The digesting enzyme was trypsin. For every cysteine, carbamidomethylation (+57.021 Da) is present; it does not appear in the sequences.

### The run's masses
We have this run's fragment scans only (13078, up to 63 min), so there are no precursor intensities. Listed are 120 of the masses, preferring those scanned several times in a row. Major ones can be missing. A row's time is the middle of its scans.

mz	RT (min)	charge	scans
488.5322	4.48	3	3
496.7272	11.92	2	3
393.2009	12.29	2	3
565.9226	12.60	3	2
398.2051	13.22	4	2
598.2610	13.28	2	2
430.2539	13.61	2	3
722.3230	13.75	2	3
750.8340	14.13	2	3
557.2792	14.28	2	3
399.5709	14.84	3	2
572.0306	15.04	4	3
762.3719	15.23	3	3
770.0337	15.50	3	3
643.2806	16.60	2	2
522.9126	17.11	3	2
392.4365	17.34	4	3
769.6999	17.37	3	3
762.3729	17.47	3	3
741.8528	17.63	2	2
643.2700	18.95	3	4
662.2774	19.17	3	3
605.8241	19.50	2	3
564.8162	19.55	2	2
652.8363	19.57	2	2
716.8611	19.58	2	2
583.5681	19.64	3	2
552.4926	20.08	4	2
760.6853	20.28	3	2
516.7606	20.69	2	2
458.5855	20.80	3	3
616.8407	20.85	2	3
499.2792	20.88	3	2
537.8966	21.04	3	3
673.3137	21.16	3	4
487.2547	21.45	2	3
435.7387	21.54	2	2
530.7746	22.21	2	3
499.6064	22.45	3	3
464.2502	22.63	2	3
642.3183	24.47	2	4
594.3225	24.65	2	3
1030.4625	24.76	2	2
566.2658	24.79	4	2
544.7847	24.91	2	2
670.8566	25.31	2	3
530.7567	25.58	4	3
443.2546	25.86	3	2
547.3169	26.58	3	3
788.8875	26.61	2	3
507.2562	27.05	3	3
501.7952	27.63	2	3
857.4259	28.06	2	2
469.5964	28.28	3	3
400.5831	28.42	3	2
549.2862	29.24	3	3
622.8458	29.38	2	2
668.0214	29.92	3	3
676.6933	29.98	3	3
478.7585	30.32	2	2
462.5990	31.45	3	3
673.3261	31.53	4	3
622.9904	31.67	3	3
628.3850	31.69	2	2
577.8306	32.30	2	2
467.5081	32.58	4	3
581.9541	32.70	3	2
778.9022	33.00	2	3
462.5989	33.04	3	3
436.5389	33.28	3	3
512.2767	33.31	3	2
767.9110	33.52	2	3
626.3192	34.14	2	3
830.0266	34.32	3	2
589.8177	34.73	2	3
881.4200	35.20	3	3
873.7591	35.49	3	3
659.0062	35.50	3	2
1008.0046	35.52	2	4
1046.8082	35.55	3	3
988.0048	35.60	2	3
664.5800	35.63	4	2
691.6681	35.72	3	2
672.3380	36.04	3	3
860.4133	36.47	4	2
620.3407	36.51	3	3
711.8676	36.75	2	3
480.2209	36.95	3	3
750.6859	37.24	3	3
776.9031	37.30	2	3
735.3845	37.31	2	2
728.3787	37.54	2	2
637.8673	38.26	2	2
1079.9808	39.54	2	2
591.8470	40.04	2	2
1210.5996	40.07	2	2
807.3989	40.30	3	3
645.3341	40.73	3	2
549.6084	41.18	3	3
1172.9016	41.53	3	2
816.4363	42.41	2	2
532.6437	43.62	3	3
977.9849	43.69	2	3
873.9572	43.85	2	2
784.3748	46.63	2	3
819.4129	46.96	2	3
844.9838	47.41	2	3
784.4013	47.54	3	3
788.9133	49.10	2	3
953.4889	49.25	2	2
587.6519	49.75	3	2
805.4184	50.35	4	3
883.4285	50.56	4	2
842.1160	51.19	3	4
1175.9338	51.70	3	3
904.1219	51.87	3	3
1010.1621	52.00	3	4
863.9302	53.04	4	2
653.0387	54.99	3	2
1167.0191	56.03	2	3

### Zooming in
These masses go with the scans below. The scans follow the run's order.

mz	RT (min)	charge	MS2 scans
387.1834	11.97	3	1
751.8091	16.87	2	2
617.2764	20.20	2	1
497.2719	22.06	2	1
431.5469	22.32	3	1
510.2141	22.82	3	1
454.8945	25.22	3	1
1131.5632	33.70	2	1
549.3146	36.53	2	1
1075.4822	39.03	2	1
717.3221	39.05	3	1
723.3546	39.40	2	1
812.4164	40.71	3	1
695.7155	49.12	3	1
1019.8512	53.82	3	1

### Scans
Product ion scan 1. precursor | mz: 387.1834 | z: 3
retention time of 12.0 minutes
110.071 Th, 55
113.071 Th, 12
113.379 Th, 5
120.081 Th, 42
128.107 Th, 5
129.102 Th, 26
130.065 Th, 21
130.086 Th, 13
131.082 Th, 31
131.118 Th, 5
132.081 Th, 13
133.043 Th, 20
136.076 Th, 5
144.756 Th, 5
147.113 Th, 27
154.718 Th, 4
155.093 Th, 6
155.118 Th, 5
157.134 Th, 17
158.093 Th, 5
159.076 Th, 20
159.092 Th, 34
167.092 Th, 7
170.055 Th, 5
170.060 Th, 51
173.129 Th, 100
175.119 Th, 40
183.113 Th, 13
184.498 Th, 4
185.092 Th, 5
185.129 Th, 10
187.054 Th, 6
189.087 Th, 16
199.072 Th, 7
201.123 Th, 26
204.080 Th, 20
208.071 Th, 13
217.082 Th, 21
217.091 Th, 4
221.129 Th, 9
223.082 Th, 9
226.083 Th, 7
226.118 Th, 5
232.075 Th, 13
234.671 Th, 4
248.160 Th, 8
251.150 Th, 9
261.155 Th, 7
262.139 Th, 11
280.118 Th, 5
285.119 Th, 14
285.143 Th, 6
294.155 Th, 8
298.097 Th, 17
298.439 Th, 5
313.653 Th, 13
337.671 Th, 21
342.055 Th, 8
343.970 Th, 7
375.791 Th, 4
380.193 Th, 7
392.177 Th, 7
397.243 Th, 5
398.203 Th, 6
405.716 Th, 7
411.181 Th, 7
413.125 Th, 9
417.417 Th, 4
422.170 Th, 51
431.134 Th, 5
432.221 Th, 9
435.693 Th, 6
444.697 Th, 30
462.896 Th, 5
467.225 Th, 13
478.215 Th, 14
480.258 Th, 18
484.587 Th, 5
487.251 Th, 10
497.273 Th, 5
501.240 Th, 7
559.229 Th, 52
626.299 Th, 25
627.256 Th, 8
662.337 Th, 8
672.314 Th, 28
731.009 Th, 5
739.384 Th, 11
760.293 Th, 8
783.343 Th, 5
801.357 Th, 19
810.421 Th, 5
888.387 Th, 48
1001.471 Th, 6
Peak assignments: imm(H) (110.071); y4 (559.229); y3 (422.170); y7 (888.387); a2 (131.082); y7(2+) (444.697); y5 (672.314); y1 (147.113); y1-18 (129.102); b2 (159.076); imm(C(cam)) (133.043); y6 (801.357); y1-17 (130.086); int(SELH) (467.225); y2 (262.139); int(HCD) (413.125); int(LHC) (411.181); y8(2+) (501.240); y6-18(2+) (392.177); int(ELH) (380.193); y8 (1001.471); y7-18(2+) (435.693); y6-18 (783.343); y4(2+) (280.118)
Proposed peptides:
#1 ASLSELHCDK - 99%

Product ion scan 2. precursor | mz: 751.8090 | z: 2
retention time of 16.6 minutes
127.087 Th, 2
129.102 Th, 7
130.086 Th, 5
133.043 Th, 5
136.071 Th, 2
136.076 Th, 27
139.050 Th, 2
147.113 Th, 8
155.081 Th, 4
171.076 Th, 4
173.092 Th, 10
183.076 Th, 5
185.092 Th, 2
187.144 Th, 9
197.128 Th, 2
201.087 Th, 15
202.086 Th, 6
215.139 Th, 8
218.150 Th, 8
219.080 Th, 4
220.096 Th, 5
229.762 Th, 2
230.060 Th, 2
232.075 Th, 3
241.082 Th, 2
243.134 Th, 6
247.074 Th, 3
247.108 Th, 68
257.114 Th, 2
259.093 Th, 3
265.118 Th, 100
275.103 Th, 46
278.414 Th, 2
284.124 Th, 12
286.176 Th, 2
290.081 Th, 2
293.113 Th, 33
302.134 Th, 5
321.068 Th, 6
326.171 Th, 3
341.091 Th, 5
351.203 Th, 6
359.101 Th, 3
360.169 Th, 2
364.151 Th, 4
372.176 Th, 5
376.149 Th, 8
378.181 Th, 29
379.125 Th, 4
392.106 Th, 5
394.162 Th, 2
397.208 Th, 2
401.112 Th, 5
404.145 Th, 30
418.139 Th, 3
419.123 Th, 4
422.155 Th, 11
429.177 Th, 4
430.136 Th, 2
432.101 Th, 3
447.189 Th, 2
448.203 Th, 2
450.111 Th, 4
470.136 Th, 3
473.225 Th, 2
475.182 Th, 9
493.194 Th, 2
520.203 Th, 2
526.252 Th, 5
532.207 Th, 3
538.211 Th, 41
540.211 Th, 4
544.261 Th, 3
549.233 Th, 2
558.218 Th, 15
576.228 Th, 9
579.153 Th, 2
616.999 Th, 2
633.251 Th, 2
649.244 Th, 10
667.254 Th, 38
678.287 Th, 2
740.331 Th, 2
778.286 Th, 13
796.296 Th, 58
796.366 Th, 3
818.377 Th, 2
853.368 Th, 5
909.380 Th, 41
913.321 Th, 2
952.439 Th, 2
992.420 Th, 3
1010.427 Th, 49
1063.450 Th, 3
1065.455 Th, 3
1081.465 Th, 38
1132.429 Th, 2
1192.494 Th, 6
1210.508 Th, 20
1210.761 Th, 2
Peak assignments: a2 (265.118); y6 (796.296); y8 (1010.427); b2-18 (275.103); y7 (909.380); y4 (538.211); y5 (667.254); y9 (1081.465); b2 (293.113); b3-18 (404.145); y3 (378.181); imm(Y) (136.076); y10 (1210.508); int(EA) (201.087); y6-18 (778.286); int(EAT-18) (284.124); b3 (422.155); int(AT) (173.092); y5-18 (649.244); b5-18 (576.228); int(TL-28) (187.144); b4-18 (475.182); y1 (147.113); y2 (218.150); int(TL) (215.139); y1-18 (129.102); int(CC) (321.068); y10-18 (1192.494); int(LE) (243.134); int(EAT) (302.134); int(CCA) (392.106); int(LEE) (372.176); int(EEC-18) (401.112); imm(C(cam)) (133.043); y1-17 (130.086); int(EA-18) (183.076); int(YEA) (364.151); int(AT-18) (155.081); int(ECC) (450.111); int(EEC) (419.123); y9-18 (1063.450); y8-18 (992.420); int(ECC-18) (432.101); int(EE) (259.093); int(LEEC) (532.207); int(CA) (232.075); int(EC) (290.081); y11-18(2+) (678.287); int(TLEE) (473.225); int(EECC) (579.153); int(EE-18) (241.082); int(ATL) (286.176); b4 (493.194); y4-18 (520.203); y3-18 (360.169); int(TL-18) (197.128); a3 (394.162)
Proposed peptides:
#1 EYEATLEECCAK - 99%

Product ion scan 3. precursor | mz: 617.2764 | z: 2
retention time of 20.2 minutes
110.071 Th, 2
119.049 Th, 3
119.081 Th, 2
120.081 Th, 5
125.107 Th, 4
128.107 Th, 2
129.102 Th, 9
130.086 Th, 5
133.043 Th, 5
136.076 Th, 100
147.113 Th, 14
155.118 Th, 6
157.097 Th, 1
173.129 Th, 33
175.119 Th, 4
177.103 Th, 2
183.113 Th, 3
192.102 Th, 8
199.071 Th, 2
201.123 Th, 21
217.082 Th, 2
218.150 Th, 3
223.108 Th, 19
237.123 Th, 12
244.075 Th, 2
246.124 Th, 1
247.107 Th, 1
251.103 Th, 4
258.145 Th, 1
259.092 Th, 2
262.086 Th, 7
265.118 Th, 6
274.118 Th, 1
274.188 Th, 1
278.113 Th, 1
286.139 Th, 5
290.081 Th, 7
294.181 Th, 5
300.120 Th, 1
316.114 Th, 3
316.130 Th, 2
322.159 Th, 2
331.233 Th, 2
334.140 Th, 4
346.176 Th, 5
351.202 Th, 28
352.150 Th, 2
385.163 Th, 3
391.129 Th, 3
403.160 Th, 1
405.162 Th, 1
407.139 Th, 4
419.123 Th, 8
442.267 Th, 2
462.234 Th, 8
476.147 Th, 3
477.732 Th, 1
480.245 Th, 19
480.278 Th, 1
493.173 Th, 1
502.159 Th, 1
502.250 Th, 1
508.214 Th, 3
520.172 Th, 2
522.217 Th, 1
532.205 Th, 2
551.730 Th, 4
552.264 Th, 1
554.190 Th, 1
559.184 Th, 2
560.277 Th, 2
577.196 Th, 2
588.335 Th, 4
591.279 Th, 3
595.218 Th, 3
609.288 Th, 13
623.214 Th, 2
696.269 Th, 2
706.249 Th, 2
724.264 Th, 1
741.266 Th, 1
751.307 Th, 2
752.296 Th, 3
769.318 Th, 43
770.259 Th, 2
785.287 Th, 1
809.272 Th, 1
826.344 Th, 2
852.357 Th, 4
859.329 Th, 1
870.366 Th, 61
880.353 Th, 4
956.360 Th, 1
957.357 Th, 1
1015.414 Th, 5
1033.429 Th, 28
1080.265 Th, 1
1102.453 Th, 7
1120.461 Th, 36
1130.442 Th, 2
Peak assignments: imm(Y) (136.076); y7 (870.366); y6 (769.318); y9 (1120.461); a2 (173.129); y3 (351.202); y8 (1033.429); b2 (201.123); y4 (480.245); int(SY-28) (223.108); y1 (147.113); y5 (609.288); int(YT-28) (237.123); y1-18 (129.102); y4-18 (462.234); int(CEE) (419.123); y9-18 (1102.453); int(CE) (290.081); int(TC) (262.086); int(YT) (265.118); y2 (294.181); y1-17 (130.086); y8-18 (1015.414); imm(F) (120.081); imm(C(cam)) (133.043); b3-18 (346.176); int(EGF) (334.140); int(SY) (251.103); y9-18(2+) (551.730); y7-18 (852.357); int(CEEG) (476.147); int(TCE) (391.129); int(EEG) (316.114); b2-18 (183.113); y6-17 (752.296); y6(2+) (385.163); y8-18(2+) (508.214); y5-18 (591.279); int(TCEE) (520.172); int(SYT) (352.150); int(EGF-18) (316.130); int(TC-18) (244.075); y6-18 (751.307); int(EE) (259.092); int(YTCE) (554.190); int(YT-18) (247.107)
Proposed peptides:
#1 LSYTCEEGFK - 99%

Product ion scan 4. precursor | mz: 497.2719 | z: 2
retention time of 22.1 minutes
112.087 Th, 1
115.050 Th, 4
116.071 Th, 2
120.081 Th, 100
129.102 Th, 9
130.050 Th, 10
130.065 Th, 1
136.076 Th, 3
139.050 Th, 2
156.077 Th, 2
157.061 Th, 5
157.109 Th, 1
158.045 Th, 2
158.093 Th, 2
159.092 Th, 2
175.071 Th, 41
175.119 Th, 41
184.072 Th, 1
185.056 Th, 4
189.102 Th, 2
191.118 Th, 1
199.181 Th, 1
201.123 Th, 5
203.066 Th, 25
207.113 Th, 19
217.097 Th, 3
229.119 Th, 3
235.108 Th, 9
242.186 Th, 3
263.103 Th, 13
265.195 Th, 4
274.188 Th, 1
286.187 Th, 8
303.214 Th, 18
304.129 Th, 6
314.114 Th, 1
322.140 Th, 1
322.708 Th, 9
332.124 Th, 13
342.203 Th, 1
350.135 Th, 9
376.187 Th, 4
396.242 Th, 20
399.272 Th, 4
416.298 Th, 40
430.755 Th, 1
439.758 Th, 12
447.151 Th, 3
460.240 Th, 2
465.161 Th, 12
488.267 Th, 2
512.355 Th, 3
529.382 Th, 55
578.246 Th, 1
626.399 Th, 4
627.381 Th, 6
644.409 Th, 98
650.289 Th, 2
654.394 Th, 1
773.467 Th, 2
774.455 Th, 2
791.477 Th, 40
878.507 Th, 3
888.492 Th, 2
Peak assignments: imm(F) (120.081); y5 (644.409); y4 (529.382); a2 (175.071); y1 (175.119); y3 (416.298); y6 (791.477); b2 (203.066); y6(2+) (396.242); int(SF-28) (207.113); y2 (303.214); int(FD) (263.103); b3-18 (332.124); y7(2+) (439.758); b4 (465.161); int(SF) (235.108); b3 (350.135); y5(2+) (322.708); y2-17 (286.187); y5-17 (627.381); int(DI-28) (201.123); y4(2+) (265.195); y3-17 (399.272); y5-18 (626.399); int(FDI) (376.187); b2-18 (185.056); int(IK) (242.186); y4-17 (512.355); b4-18 (447.151); int(SF-18) (217.097); y7 (878.507); int(DI) (229.119); parent-18(2+) (488.267); y6-17 (774.455); y1-17 (158.093); y6-18 (773.467); a3 (322.140); y7-18(2+) (430.755); b5 (578.246); imm(R-17) (112.087); y1-18 (157.109); int(DII) (342.203)
Proposed peptides:
#1 DSFDIIKR - 99%

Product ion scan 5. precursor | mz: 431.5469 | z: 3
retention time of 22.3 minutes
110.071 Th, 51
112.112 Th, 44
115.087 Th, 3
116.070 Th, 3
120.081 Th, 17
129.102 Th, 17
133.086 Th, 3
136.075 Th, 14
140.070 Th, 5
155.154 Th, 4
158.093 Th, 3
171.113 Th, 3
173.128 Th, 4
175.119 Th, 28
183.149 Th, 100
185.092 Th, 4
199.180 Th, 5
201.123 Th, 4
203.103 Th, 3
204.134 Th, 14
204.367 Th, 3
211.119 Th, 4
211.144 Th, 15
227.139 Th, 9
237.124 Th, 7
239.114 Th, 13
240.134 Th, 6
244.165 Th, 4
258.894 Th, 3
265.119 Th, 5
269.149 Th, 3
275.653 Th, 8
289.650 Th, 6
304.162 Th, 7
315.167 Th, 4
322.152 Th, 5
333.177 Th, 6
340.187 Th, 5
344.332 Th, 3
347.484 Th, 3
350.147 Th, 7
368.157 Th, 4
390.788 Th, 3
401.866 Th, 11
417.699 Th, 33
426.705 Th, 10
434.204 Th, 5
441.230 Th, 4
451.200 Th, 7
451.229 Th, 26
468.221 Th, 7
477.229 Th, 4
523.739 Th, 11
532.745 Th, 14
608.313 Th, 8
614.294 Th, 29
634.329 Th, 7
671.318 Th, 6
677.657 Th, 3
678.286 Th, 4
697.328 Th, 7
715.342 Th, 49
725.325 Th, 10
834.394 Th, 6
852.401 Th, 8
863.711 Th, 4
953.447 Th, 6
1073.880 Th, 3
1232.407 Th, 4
Peak assignments: a2 (183.149); imm(H) (110.071); y5 (715.342); y6-18(2+) (417.699); y4 (614.294); y1 (175.119); y3 (451.229); imm(F) (120.081); b2 (211.144); y8-18(2+) (532.745); imm(Y) (136.075); int(TH) (239.114); y6(2+) (426.705); y6 (852.401); int(TY-28) (237.124); y2 (304.162); int(ETH-18) (350.147); y7-18(2+) (468.221); y5-18 (697.328); y6-18 (834.394); y7 (953.447); b5(2+) (289.650); b3 (340.187); int(TY) (265.119); y3-17 (434.204); b4 (441.230); int(ETH) (368.157); y7(2+) (477.229); int(TH-28) (211.119); y1-17 (158.093)
Proposed peptides:
#1 [Delta:H(2)C(2)]-ALETHTYFER - 85%

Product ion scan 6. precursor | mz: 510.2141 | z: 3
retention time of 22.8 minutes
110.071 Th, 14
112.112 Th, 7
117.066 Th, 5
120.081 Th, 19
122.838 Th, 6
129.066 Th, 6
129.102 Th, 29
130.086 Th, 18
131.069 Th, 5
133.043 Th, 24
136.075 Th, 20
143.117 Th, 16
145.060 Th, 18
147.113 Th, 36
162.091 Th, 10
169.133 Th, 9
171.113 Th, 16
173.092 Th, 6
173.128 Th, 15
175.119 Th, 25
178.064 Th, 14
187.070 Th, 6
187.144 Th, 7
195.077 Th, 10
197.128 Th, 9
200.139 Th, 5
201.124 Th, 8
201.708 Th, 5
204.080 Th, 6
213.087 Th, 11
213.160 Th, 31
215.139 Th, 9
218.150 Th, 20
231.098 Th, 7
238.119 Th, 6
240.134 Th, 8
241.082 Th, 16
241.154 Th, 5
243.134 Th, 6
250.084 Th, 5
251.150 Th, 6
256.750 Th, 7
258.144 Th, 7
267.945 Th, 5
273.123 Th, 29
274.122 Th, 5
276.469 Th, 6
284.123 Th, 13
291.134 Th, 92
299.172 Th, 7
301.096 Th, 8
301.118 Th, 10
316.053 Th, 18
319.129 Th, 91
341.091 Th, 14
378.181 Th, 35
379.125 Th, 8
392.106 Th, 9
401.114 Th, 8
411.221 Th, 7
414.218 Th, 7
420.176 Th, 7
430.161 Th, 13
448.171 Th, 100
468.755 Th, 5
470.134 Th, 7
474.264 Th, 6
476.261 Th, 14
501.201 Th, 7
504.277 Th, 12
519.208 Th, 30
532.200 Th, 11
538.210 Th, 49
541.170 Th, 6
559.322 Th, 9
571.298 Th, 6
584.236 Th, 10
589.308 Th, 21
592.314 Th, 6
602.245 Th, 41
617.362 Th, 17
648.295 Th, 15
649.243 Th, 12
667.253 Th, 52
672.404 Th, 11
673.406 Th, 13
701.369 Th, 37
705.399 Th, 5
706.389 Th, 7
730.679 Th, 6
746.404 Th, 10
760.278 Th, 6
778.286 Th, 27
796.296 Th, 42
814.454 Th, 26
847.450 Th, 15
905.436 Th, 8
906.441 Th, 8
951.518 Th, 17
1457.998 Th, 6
Relative to scan 2, this peptide measures about 26.02 Da heavier. Recurring here: scan 2's y1, y2, y3, y4, y5 and y6. Shifted by that mass: that scan's b2 to 319.129, b3 to 448.171, b4 to 519.208.
Peak assignments: b3 (448.171); a2 (291.134); b2 (319.129); y5 (667.253); y4 (538.210); y6 (796.296); b5-18 (602.245); y1 (147.113); y3 (378.181); b4 (519.208); y1-18 (129.102); y6-18 (778.286); imm(C(cam)) (133.043); imm(Y) (136.075); y2 (218.150); y1-17 (130.086); b3-18 (430.161); y5-18 (649.243); b2-18 (301.118); int(CCA) (392.106); int(TL-18) (197.128); int(TL) (215.139); y2-17 (201.124); b4-18 (501.201); a3 (420.176); int(TL-28) (187.144); int(AT) (173.092); int(LE) (243.134); y2-18 (200.139)
Proposed peptides:
#1 [Delta:H(2)C(2)]-EYEATLEECCAK - 90%

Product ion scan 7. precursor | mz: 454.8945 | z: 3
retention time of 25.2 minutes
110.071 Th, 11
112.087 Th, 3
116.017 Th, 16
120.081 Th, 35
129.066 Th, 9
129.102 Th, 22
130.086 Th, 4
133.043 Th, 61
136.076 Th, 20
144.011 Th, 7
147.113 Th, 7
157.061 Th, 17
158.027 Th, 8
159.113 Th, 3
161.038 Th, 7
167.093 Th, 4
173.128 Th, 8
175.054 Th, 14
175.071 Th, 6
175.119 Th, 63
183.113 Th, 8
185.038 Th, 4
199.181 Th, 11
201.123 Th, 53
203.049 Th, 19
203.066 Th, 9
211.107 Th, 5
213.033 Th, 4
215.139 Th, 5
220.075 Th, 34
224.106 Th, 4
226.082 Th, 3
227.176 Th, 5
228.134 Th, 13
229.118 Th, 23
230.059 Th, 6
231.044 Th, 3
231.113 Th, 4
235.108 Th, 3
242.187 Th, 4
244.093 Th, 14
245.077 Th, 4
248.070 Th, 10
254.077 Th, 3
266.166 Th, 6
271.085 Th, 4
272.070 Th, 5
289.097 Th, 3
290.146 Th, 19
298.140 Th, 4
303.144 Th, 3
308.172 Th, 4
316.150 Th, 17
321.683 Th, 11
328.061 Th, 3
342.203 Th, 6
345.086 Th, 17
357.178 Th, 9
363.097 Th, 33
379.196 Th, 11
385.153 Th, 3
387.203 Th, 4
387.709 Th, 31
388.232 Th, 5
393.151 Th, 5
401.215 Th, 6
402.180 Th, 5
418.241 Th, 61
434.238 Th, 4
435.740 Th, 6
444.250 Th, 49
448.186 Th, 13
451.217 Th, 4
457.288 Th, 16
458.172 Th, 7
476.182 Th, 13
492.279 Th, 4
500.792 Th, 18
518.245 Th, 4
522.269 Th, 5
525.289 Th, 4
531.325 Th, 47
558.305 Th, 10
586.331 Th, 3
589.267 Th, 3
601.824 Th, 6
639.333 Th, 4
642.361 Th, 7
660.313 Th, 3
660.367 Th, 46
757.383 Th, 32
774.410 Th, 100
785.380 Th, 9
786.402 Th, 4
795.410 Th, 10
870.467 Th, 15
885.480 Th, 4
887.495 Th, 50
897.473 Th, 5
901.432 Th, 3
Peak assignments: y6 (774.410); y1 (175.119); y3 (418.241); a1 (133.043); int(DI-28) (201.123); y7 (887.495); y7(2+) (444.250); y4 (531.325); y5 (660.367); a2 (220.075); b3 (363.097); y6-17 (757.383); y6(2+) (387.709); int(DI) (229.118); y2 (290.146); y8(2+) (500.792); b3-18 (345.086); int(SDI) (316.150); y7-17 (870.467); int(NE) (244.093); int(LN) (228.134); a4 (448.186); b4 (476.182); y5-18(2+) (321.683); int(IL-28) (199.181); y6-17(2+) (379.196); y9(2+) (558.305); b2 (248.070); int(SD) (203.066); int(LNE) (357.178); b4-18 (458.172); y5-18 (642.361); b2-18 (230.059); y4(2+) (266.166); y7-17(2+) (435.740); y3-17 (401.215); int(SD-28) (175.071); y10(2+) (601.824); int(DIL) (342.203); int(IL) (227.176); y8-17(2+) (492.279); int(IK) (242.187); int(SDI-18) (298.140); imm(R-17) (112.087); int(NE-18) (226.082); b5 (589.267)
Proposed peptides:
#1 CSDILNEIKDR - 99%
Probable co-eluting peptide: TEDHFSVVDFNHNVR (4+), giving y3 (388.232); y4 (525.289); y5 (639.333); y6 (786.402); y7 (901.432)

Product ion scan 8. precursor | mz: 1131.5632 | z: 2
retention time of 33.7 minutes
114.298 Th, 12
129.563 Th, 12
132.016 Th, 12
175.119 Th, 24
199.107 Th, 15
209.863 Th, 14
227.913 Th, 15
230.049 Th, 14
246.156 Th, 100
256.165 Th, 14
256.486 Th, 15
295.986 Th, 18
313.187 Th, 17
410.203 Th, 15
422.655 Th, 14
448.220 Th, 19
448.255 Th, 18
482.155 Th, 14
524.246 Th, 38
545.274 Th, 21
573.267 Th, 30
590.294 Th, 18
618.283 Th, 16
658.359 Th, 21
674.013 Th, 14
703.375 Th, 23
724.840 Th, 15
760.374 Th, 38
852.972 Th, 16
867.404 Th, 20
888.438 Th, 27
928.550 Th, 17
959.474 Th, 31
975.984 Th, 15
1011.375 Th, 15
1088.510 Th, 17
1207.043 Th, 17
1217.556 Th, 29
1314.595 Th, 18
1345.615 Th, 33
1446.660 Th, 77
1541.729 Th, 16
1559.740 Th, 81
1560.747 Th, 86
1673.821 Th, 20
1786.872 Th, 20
Peak assignments: y2 (246.156); y13 M+1 (1560.747); y13 (1559.740); y12 (1446.660); y4 (524.246); y6 (760.374); y11 (1345.615); y8 (959.474); b6-17 (573.267); y10 (1217.556); y7 (888.438); y1 (175.119); b7 (703.375); y15 (1786.872); int(LGYN) (448.220); b6 (590.294); y9 (1088.510); b4 (313.187); y13-18 (1541.729); b3 (256.165)
Proposed peptides:
#1 AALGYNILTQEEAQHVYDAR - 99%

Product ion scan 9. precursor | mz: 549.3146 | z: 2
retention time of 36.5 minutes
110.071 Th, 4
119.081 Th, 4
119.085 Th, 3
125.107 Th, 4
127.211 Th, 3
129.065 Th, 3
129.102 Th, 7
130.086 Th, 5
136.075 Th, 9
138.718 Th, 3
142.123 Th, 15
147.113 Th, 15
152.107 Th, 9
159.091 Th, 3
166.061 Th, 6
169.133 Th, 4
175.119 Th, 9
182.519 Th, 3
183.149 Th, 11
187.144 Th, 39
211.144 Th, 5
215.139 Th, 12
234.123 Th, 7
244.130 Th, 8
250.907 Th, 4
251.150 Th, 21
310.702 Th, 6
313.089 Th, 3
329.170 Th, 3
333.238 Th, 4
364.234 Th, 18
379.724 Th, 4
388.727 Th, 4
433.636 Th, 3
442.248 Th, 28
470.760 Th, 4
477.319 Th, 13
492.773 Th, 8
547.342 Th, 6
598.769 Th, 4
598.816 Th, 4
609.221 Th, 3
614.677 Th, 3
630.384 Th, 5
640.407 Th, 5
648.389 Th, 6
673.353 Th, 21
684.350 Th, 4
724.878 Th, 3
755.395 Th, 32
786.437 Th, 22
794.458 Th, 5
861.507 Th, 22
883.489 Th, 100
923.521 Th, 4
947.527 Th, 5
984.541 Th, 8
Peak assignments: y7 (883.489); a2 (187.144); y7(2+) (442.248); y6 (786.437); y5 (673.353); y1 (147.113); b2 (215.139); int(PL-28) (183.149); imm(Y) (136.075); y8 (984.541); y8(2+) (492.773); y1-18 (129.102); y1-17 (130.086); int(PL) (211.144)
Proposed peptides:
#1 LTPLYELVK and a sodium ion in place of a proton (+21.982 Da), position not fixed by the fragments - 90%

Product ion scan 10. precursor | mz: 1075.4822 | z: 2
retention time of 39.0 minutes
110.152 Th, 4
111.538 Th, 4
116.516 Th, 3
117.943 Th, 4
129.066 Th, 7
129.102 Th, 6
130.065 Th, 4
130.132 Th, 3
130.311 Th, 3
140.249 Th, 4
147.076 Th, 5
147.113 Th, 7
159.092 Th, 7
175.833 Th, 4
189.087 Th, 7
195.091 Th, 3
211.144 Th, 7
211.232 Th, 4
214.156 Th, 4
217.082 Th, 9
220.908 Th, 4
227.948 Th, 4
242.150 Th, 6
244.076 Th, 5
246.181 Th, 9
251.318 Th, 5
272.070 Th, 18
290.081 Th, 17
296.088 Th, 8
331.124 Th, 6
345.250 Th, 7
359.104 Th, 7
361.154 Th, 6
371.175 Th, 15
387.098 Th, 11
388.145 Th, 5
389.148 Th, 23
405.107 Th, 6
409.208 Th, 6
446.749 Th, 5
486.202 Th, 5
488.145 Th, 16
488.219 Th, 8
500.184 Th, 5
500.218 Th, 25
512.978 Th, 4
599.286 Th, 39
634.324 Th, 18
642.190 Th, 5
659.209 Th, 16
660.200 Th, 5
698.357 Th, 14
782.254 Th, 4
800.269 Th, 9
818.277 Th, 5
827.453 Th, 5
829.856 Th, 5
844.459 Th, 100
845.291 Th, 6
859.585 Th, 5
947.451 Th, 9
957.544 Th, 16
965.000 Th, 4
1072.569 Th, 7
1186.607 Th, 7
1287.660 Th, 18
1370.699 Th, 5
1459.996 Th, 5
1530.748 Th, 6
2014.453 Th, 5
Peak assignments: y7 (844.459); int(PICEV) (599.286); int(PICE) (500.218); int(CEV) (389.148); b2-18 (272.070); y11 (1287.660); y5 (634.324); b2 (290.081); b4-18 (488.145); y8 (957.544); b6-18 (659.209); int(PIC) (371.175); int(PICEVV) (698.357); b3-18 (387.098); int(DT) (217.082); y2 (246.181); int(CEVV) (488.219); y1 (147.113); y3 (345.250); y10 (1186.607); int(IP) (211.144); y9 (1072.569); imm(W) (159.092); int(DT-28) (189.087); b3 (405.107); b7-18 (845.291); y1-18 (129.102); y13 (1530.748); int(DTN) (331.124); int(DTNG) (388.145)
Proposed peptides:
#1 ECDTNGWTNDIPICEVVK - 99%

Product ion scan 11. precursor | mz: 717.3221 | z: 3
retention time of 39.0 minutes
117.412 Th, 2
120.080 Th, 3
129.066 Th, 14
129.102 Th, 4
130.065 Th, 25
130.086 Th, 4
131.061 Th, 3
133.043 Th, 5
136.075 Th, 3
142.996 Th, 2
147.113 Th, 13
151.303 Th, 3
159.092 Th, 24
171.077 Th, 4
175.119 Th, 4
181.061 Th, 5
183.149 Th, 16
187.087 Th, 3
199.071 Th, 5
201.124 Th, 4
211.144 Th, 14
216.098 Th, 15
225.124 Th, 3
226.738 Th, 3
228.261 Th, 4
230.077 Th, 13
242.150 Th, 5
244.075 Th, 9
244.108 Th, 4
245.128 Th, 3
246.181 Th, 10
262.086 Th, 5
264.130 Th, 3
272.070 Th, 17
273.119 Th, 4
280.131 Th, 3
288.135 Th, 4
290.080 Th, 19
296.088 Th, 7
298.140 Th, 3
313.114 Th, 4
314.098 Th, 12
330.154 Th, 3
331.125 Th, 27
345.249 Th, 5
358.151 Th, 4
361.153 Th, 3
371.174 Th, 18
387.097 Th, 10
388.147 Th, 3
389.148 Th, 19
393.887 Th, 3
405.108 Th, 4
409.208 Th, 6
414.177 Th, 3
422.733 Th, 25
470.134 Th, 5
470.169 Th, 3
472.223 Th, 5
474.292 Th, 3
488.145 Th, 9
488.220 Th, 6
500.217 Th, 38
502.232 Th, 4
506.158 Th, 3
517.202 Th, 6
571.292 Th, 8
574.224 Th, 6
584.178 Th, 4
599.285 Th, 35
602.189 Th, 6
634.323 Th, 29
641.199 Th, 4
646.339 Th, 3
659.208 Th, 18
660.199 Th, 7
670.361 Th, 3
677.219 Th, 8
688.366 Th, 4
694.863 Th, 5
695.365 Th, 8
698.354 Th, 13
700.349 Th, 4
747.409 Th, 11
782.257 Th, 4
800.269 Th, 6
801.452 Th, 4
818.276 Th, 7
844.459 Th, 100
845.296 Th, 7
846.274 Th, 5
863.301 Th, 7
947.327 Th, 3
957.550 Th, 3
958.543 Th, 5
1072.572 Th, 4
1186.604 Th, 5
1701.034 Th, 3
The same neutral mass as scan 10, at another charge and at about the same time. Shared peaks include scan 10's y1, y2, y3, y5, y7, y8, y9 and y10.
Peak assignments: y7 (844.459); int(PICE) (500.217); int(PICEV) (599.285); y5 (634.323); int(DTN) (331.125); y7(2+) (422.733); imm(W) (159.092); b2 (290.080); int(CEV) (389.148); b6-18 (659.208); int(PIC) (371.174); b2-18 (272.070); int(IP-28) (183.149); int(TN) (216.098); int(IP) (211.144); y1 (147.113); int(ND) (230.077); int(PICEVV) (698.354); y6 (747.409); y2 (246.181); b3-18 (387.097); b4-18 (488.145); b6 (677.219); b7 (863.301); b6-17 (660.199); b7-18 (845.296); int(CEVV) (488.220); int(WTND) (517.202); b5-18 (602.189); b7-17 (846.274); imm(C(cam)) (133.043); y3 (345.249); y10 (1186.604); a2 (262.086); int(ICEV) (502.232); y1-18 (129.102); int(TNG) (273.119); int(NGW) (358.151); int(GW) (244.108); y9 (1072.572); int(WT) (288.135); y1-17 (130.086); int(DTN-18) (313.114); b3 (405.108); b8-17 (947.327); y8 (957.550); y4 (474.292); b4 (506.158); int(DTNG) (388.147)
Proposed peptides:
#1 ECDTNGWTNDIPICEVVK - 99%

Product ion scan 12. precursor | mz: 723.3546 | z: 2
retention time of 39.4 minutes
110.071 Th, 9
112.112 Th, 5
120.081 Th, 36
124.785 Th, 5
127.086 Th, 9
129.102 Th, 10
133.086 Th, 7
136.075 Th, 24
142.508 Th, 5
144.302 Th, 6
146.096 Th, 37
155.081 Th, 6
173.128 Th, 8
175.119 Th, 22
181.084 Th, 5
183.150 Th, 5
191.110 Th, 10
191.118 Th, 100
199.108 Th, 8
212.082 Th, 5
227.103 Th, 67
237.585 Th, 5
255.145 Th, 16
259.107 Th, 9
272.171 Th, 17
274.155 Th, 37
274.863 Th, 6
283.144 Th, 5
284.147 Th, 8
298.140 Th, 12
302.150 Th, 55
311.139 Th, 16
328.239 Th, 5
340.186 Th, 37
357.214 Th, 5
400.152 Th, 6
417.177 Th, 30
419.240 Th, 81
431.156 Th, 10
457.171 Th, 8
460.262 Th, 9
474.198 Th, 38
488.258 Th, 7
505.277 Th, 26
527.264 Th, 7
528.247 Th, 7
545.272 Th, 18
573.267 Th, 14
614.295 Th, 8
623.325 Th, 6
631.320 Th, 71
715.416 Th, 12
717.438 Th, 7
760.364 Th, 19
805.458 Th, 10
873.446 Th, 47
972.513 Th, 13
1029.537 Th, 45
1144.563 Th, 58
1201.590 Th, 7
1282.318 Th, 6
Peak assignments: y3 (419.240); y5 (631.320); int(EP) (227.103); y10 (1144.563); b2 (302.150); y7 (873.446); y9 (1029.537); b4 (474.198); a2 (274.155); a1 (146.096); int(LEP) (340.186); imm(F) (120.081); b3 (417.177); y1 (175.119); y6 (760.364); a5 (545.272); y2 (272.171); y2-17 (255.145); b5 (573.267); y8 (972.513); y5-17 (614.295); int(EP-28) (199.108); b4-17 (457.171); b3-17 (400.152)
Proposed peptides:
#1 [Delta:H(2)C(2)]-FQDGVLEPDFPR - 85%

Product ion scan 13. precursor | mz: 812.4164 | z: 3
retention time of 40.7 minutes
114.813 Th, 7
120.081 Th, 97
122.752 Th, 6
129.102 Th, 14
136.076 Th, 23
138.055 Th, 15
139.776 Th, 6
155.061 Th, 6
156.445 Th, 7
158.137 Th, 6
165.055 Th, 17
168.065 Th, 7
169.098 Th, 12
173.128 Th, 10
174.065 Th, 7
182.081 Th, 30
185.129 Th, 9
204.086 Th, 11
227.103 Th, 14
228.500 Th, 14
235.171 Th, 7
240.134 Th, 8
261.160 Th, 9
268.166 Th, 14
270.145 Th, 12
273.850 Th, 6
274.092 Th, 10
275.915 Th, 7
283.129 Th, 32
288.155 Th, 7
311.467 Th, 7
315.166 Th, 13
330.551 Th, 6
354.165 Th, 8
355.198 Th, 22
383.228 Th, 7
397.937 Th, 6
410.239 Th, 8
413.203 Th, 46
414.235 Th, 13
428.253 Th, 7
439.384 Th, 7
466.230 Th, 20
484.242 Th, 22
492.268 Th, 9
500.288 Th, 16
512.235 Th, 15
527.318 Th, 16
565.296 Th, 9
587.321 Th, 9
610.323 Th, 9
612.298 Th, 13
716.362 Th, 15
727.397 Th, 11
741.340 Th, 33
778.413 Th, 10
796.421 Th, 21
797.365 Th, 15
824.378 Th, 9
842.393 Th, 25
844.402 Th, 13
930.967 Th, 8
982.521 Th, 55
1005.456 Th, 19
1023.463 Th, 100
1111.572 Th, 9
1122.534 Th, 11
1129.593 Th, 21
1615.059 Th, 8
Peak assignments: y8 (1023.463); imm(F) (120.081); b10 (982.521); int(PEKEQE) (741.340); y2 (283.129); y1 (182.081); imm(Y) (136.076); int(PEKE) (484.242); int(PEK) (355.198); b11 (1129.593); b8-18 (796.421); y8-18 (1005.456); b5 (527.318); int(PAFLA) (500.288); y6 (797.365); y8(2+) (512.235); int(PE) (227.103); b3-18 (268.166); b4 (414.235); int(SVQ) (315.166); int(PEKEQ) (612.298); b2-18 (169.098); b7 (727.397); y9 (1122.534); b11-18 (1111.572); int(FL) (261.160); int(LA) (185.129); int(SVQL) (428.253)
Proposed peptides:
#1 VSVQLEASPAFLAVPEKEQETY - 90%

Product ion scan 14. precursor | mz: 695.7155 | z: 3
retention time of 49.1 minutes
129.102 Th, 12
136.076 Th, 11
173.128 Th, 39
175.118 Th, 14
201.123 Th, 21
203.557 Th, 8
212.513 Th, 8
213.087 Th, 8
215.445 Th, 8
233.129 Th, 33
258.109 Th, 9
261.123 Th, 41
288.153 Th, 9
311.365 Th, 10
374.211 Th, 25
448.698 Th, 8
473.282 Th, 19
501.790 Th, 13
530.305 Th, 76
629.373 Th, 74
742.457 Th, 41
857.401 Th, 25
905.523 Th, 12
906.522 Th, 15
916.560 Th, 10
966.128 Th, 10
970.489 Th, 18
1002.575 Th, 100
Peak assignments: y9 (1002.575); y5 (530.305); y6 (629.373); int(PY) (261.123); y7 (742.457); a2 (173.128); int(PY-28) (233.129); y3 (374.211); b8 (857.401); b2 (201.123); y4 (473.282); b9 (970.489); y1 (175.118); y9(2+) (501.790); y8 (905.523); imm(Y) (136.076); int(QE) (258.109)
Proposed peptides:
#1 SLGDVQEQLLPYIVGVAQR - 99%

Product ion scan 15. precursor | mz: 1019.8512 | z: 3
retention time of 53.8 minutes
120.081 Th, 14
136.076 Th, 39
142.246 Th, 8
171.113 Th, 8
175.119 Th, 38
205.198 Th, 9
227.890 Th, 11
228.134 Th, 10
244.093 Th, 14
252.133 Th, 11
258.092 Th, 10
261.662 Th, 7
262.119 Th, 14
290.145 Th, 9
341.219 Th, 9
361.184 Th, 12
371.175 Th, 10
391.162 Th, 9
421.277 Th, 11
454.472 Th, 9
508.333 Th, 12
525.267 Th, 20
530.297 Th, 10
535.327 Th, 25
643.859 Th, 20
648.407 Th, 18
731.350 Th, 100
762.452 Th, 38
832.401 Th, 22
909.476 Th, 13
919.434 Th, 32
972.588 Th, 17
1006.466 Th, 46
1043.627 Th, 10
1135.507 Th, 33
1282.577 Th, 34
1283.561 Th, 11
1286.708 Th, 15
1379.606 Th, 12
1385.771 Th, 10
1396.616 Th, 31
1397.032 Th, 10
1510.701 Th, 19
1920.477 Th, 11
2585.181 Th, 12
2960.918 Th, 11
Peak assignments: y6 (731.350); y9 (1006.466); imm(Y) (136.076); b8 (762.452); y1 (175.119); y11 (1282.577); y10 (1135.507); y8 (919.434); y12 (1396.616); b6 (535.327); y7 (832.401); int(PIANE) (525.267); b7 (648.407); b10 (972.588); b13 (1286.708); int(NF) (262.119); int(NE) (244.093); imm(F) (120.081); y3 (361.184); y12-17 (1379.606); int(GPP) (252.133); b11 (1043.627); b3 (228.134); int(PC) (258.092); int(PCL) (371.175); b14 (1385.771); int(ILN) (341.219); y2 (290.145); int(NFE) (391.162); b2 (171.113)
Proposed peptides:
#1 VAGPPILNPIANEVYLNFESSTPCLADR - 99%

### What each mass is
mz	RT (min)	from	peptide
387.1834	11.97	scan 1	ASLSELHCDK
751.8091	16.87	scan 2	EYEATLEECCAK
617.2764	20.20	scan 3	LSYTCEEGFK
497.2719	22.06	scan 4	DSFDIIKR
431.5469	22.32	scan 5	[Delta:H(2)C(2)]-ALETHTYFER
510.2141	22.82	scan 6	[Delta:H(2)C(2)]-EYEATLEECCAK
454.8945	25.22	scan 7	CSDILNEIKDR
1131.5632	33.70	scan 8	AALGYNILTQEEAQHVYDAR
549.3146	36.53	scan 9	LTPLYELVK with a sodium ion in place of a proton (+21.982 Da) (unlocalised)
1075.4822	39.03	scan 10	ECDTNGWTNDIPICEVVK
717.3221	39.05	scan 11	ECDTNGWTNDIPICEVVK
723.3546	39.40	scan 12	[Delta:H(2)C(2)]-FQDGVLEPDFPR
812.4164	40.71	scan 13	VSVQLEASPAFLAVPEKEQETY
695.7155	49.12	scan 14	SLGDVQEQLLPYIVGVAQR
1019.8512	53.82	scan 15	VAGPPILNPIANEVYLNFESSTPCLADR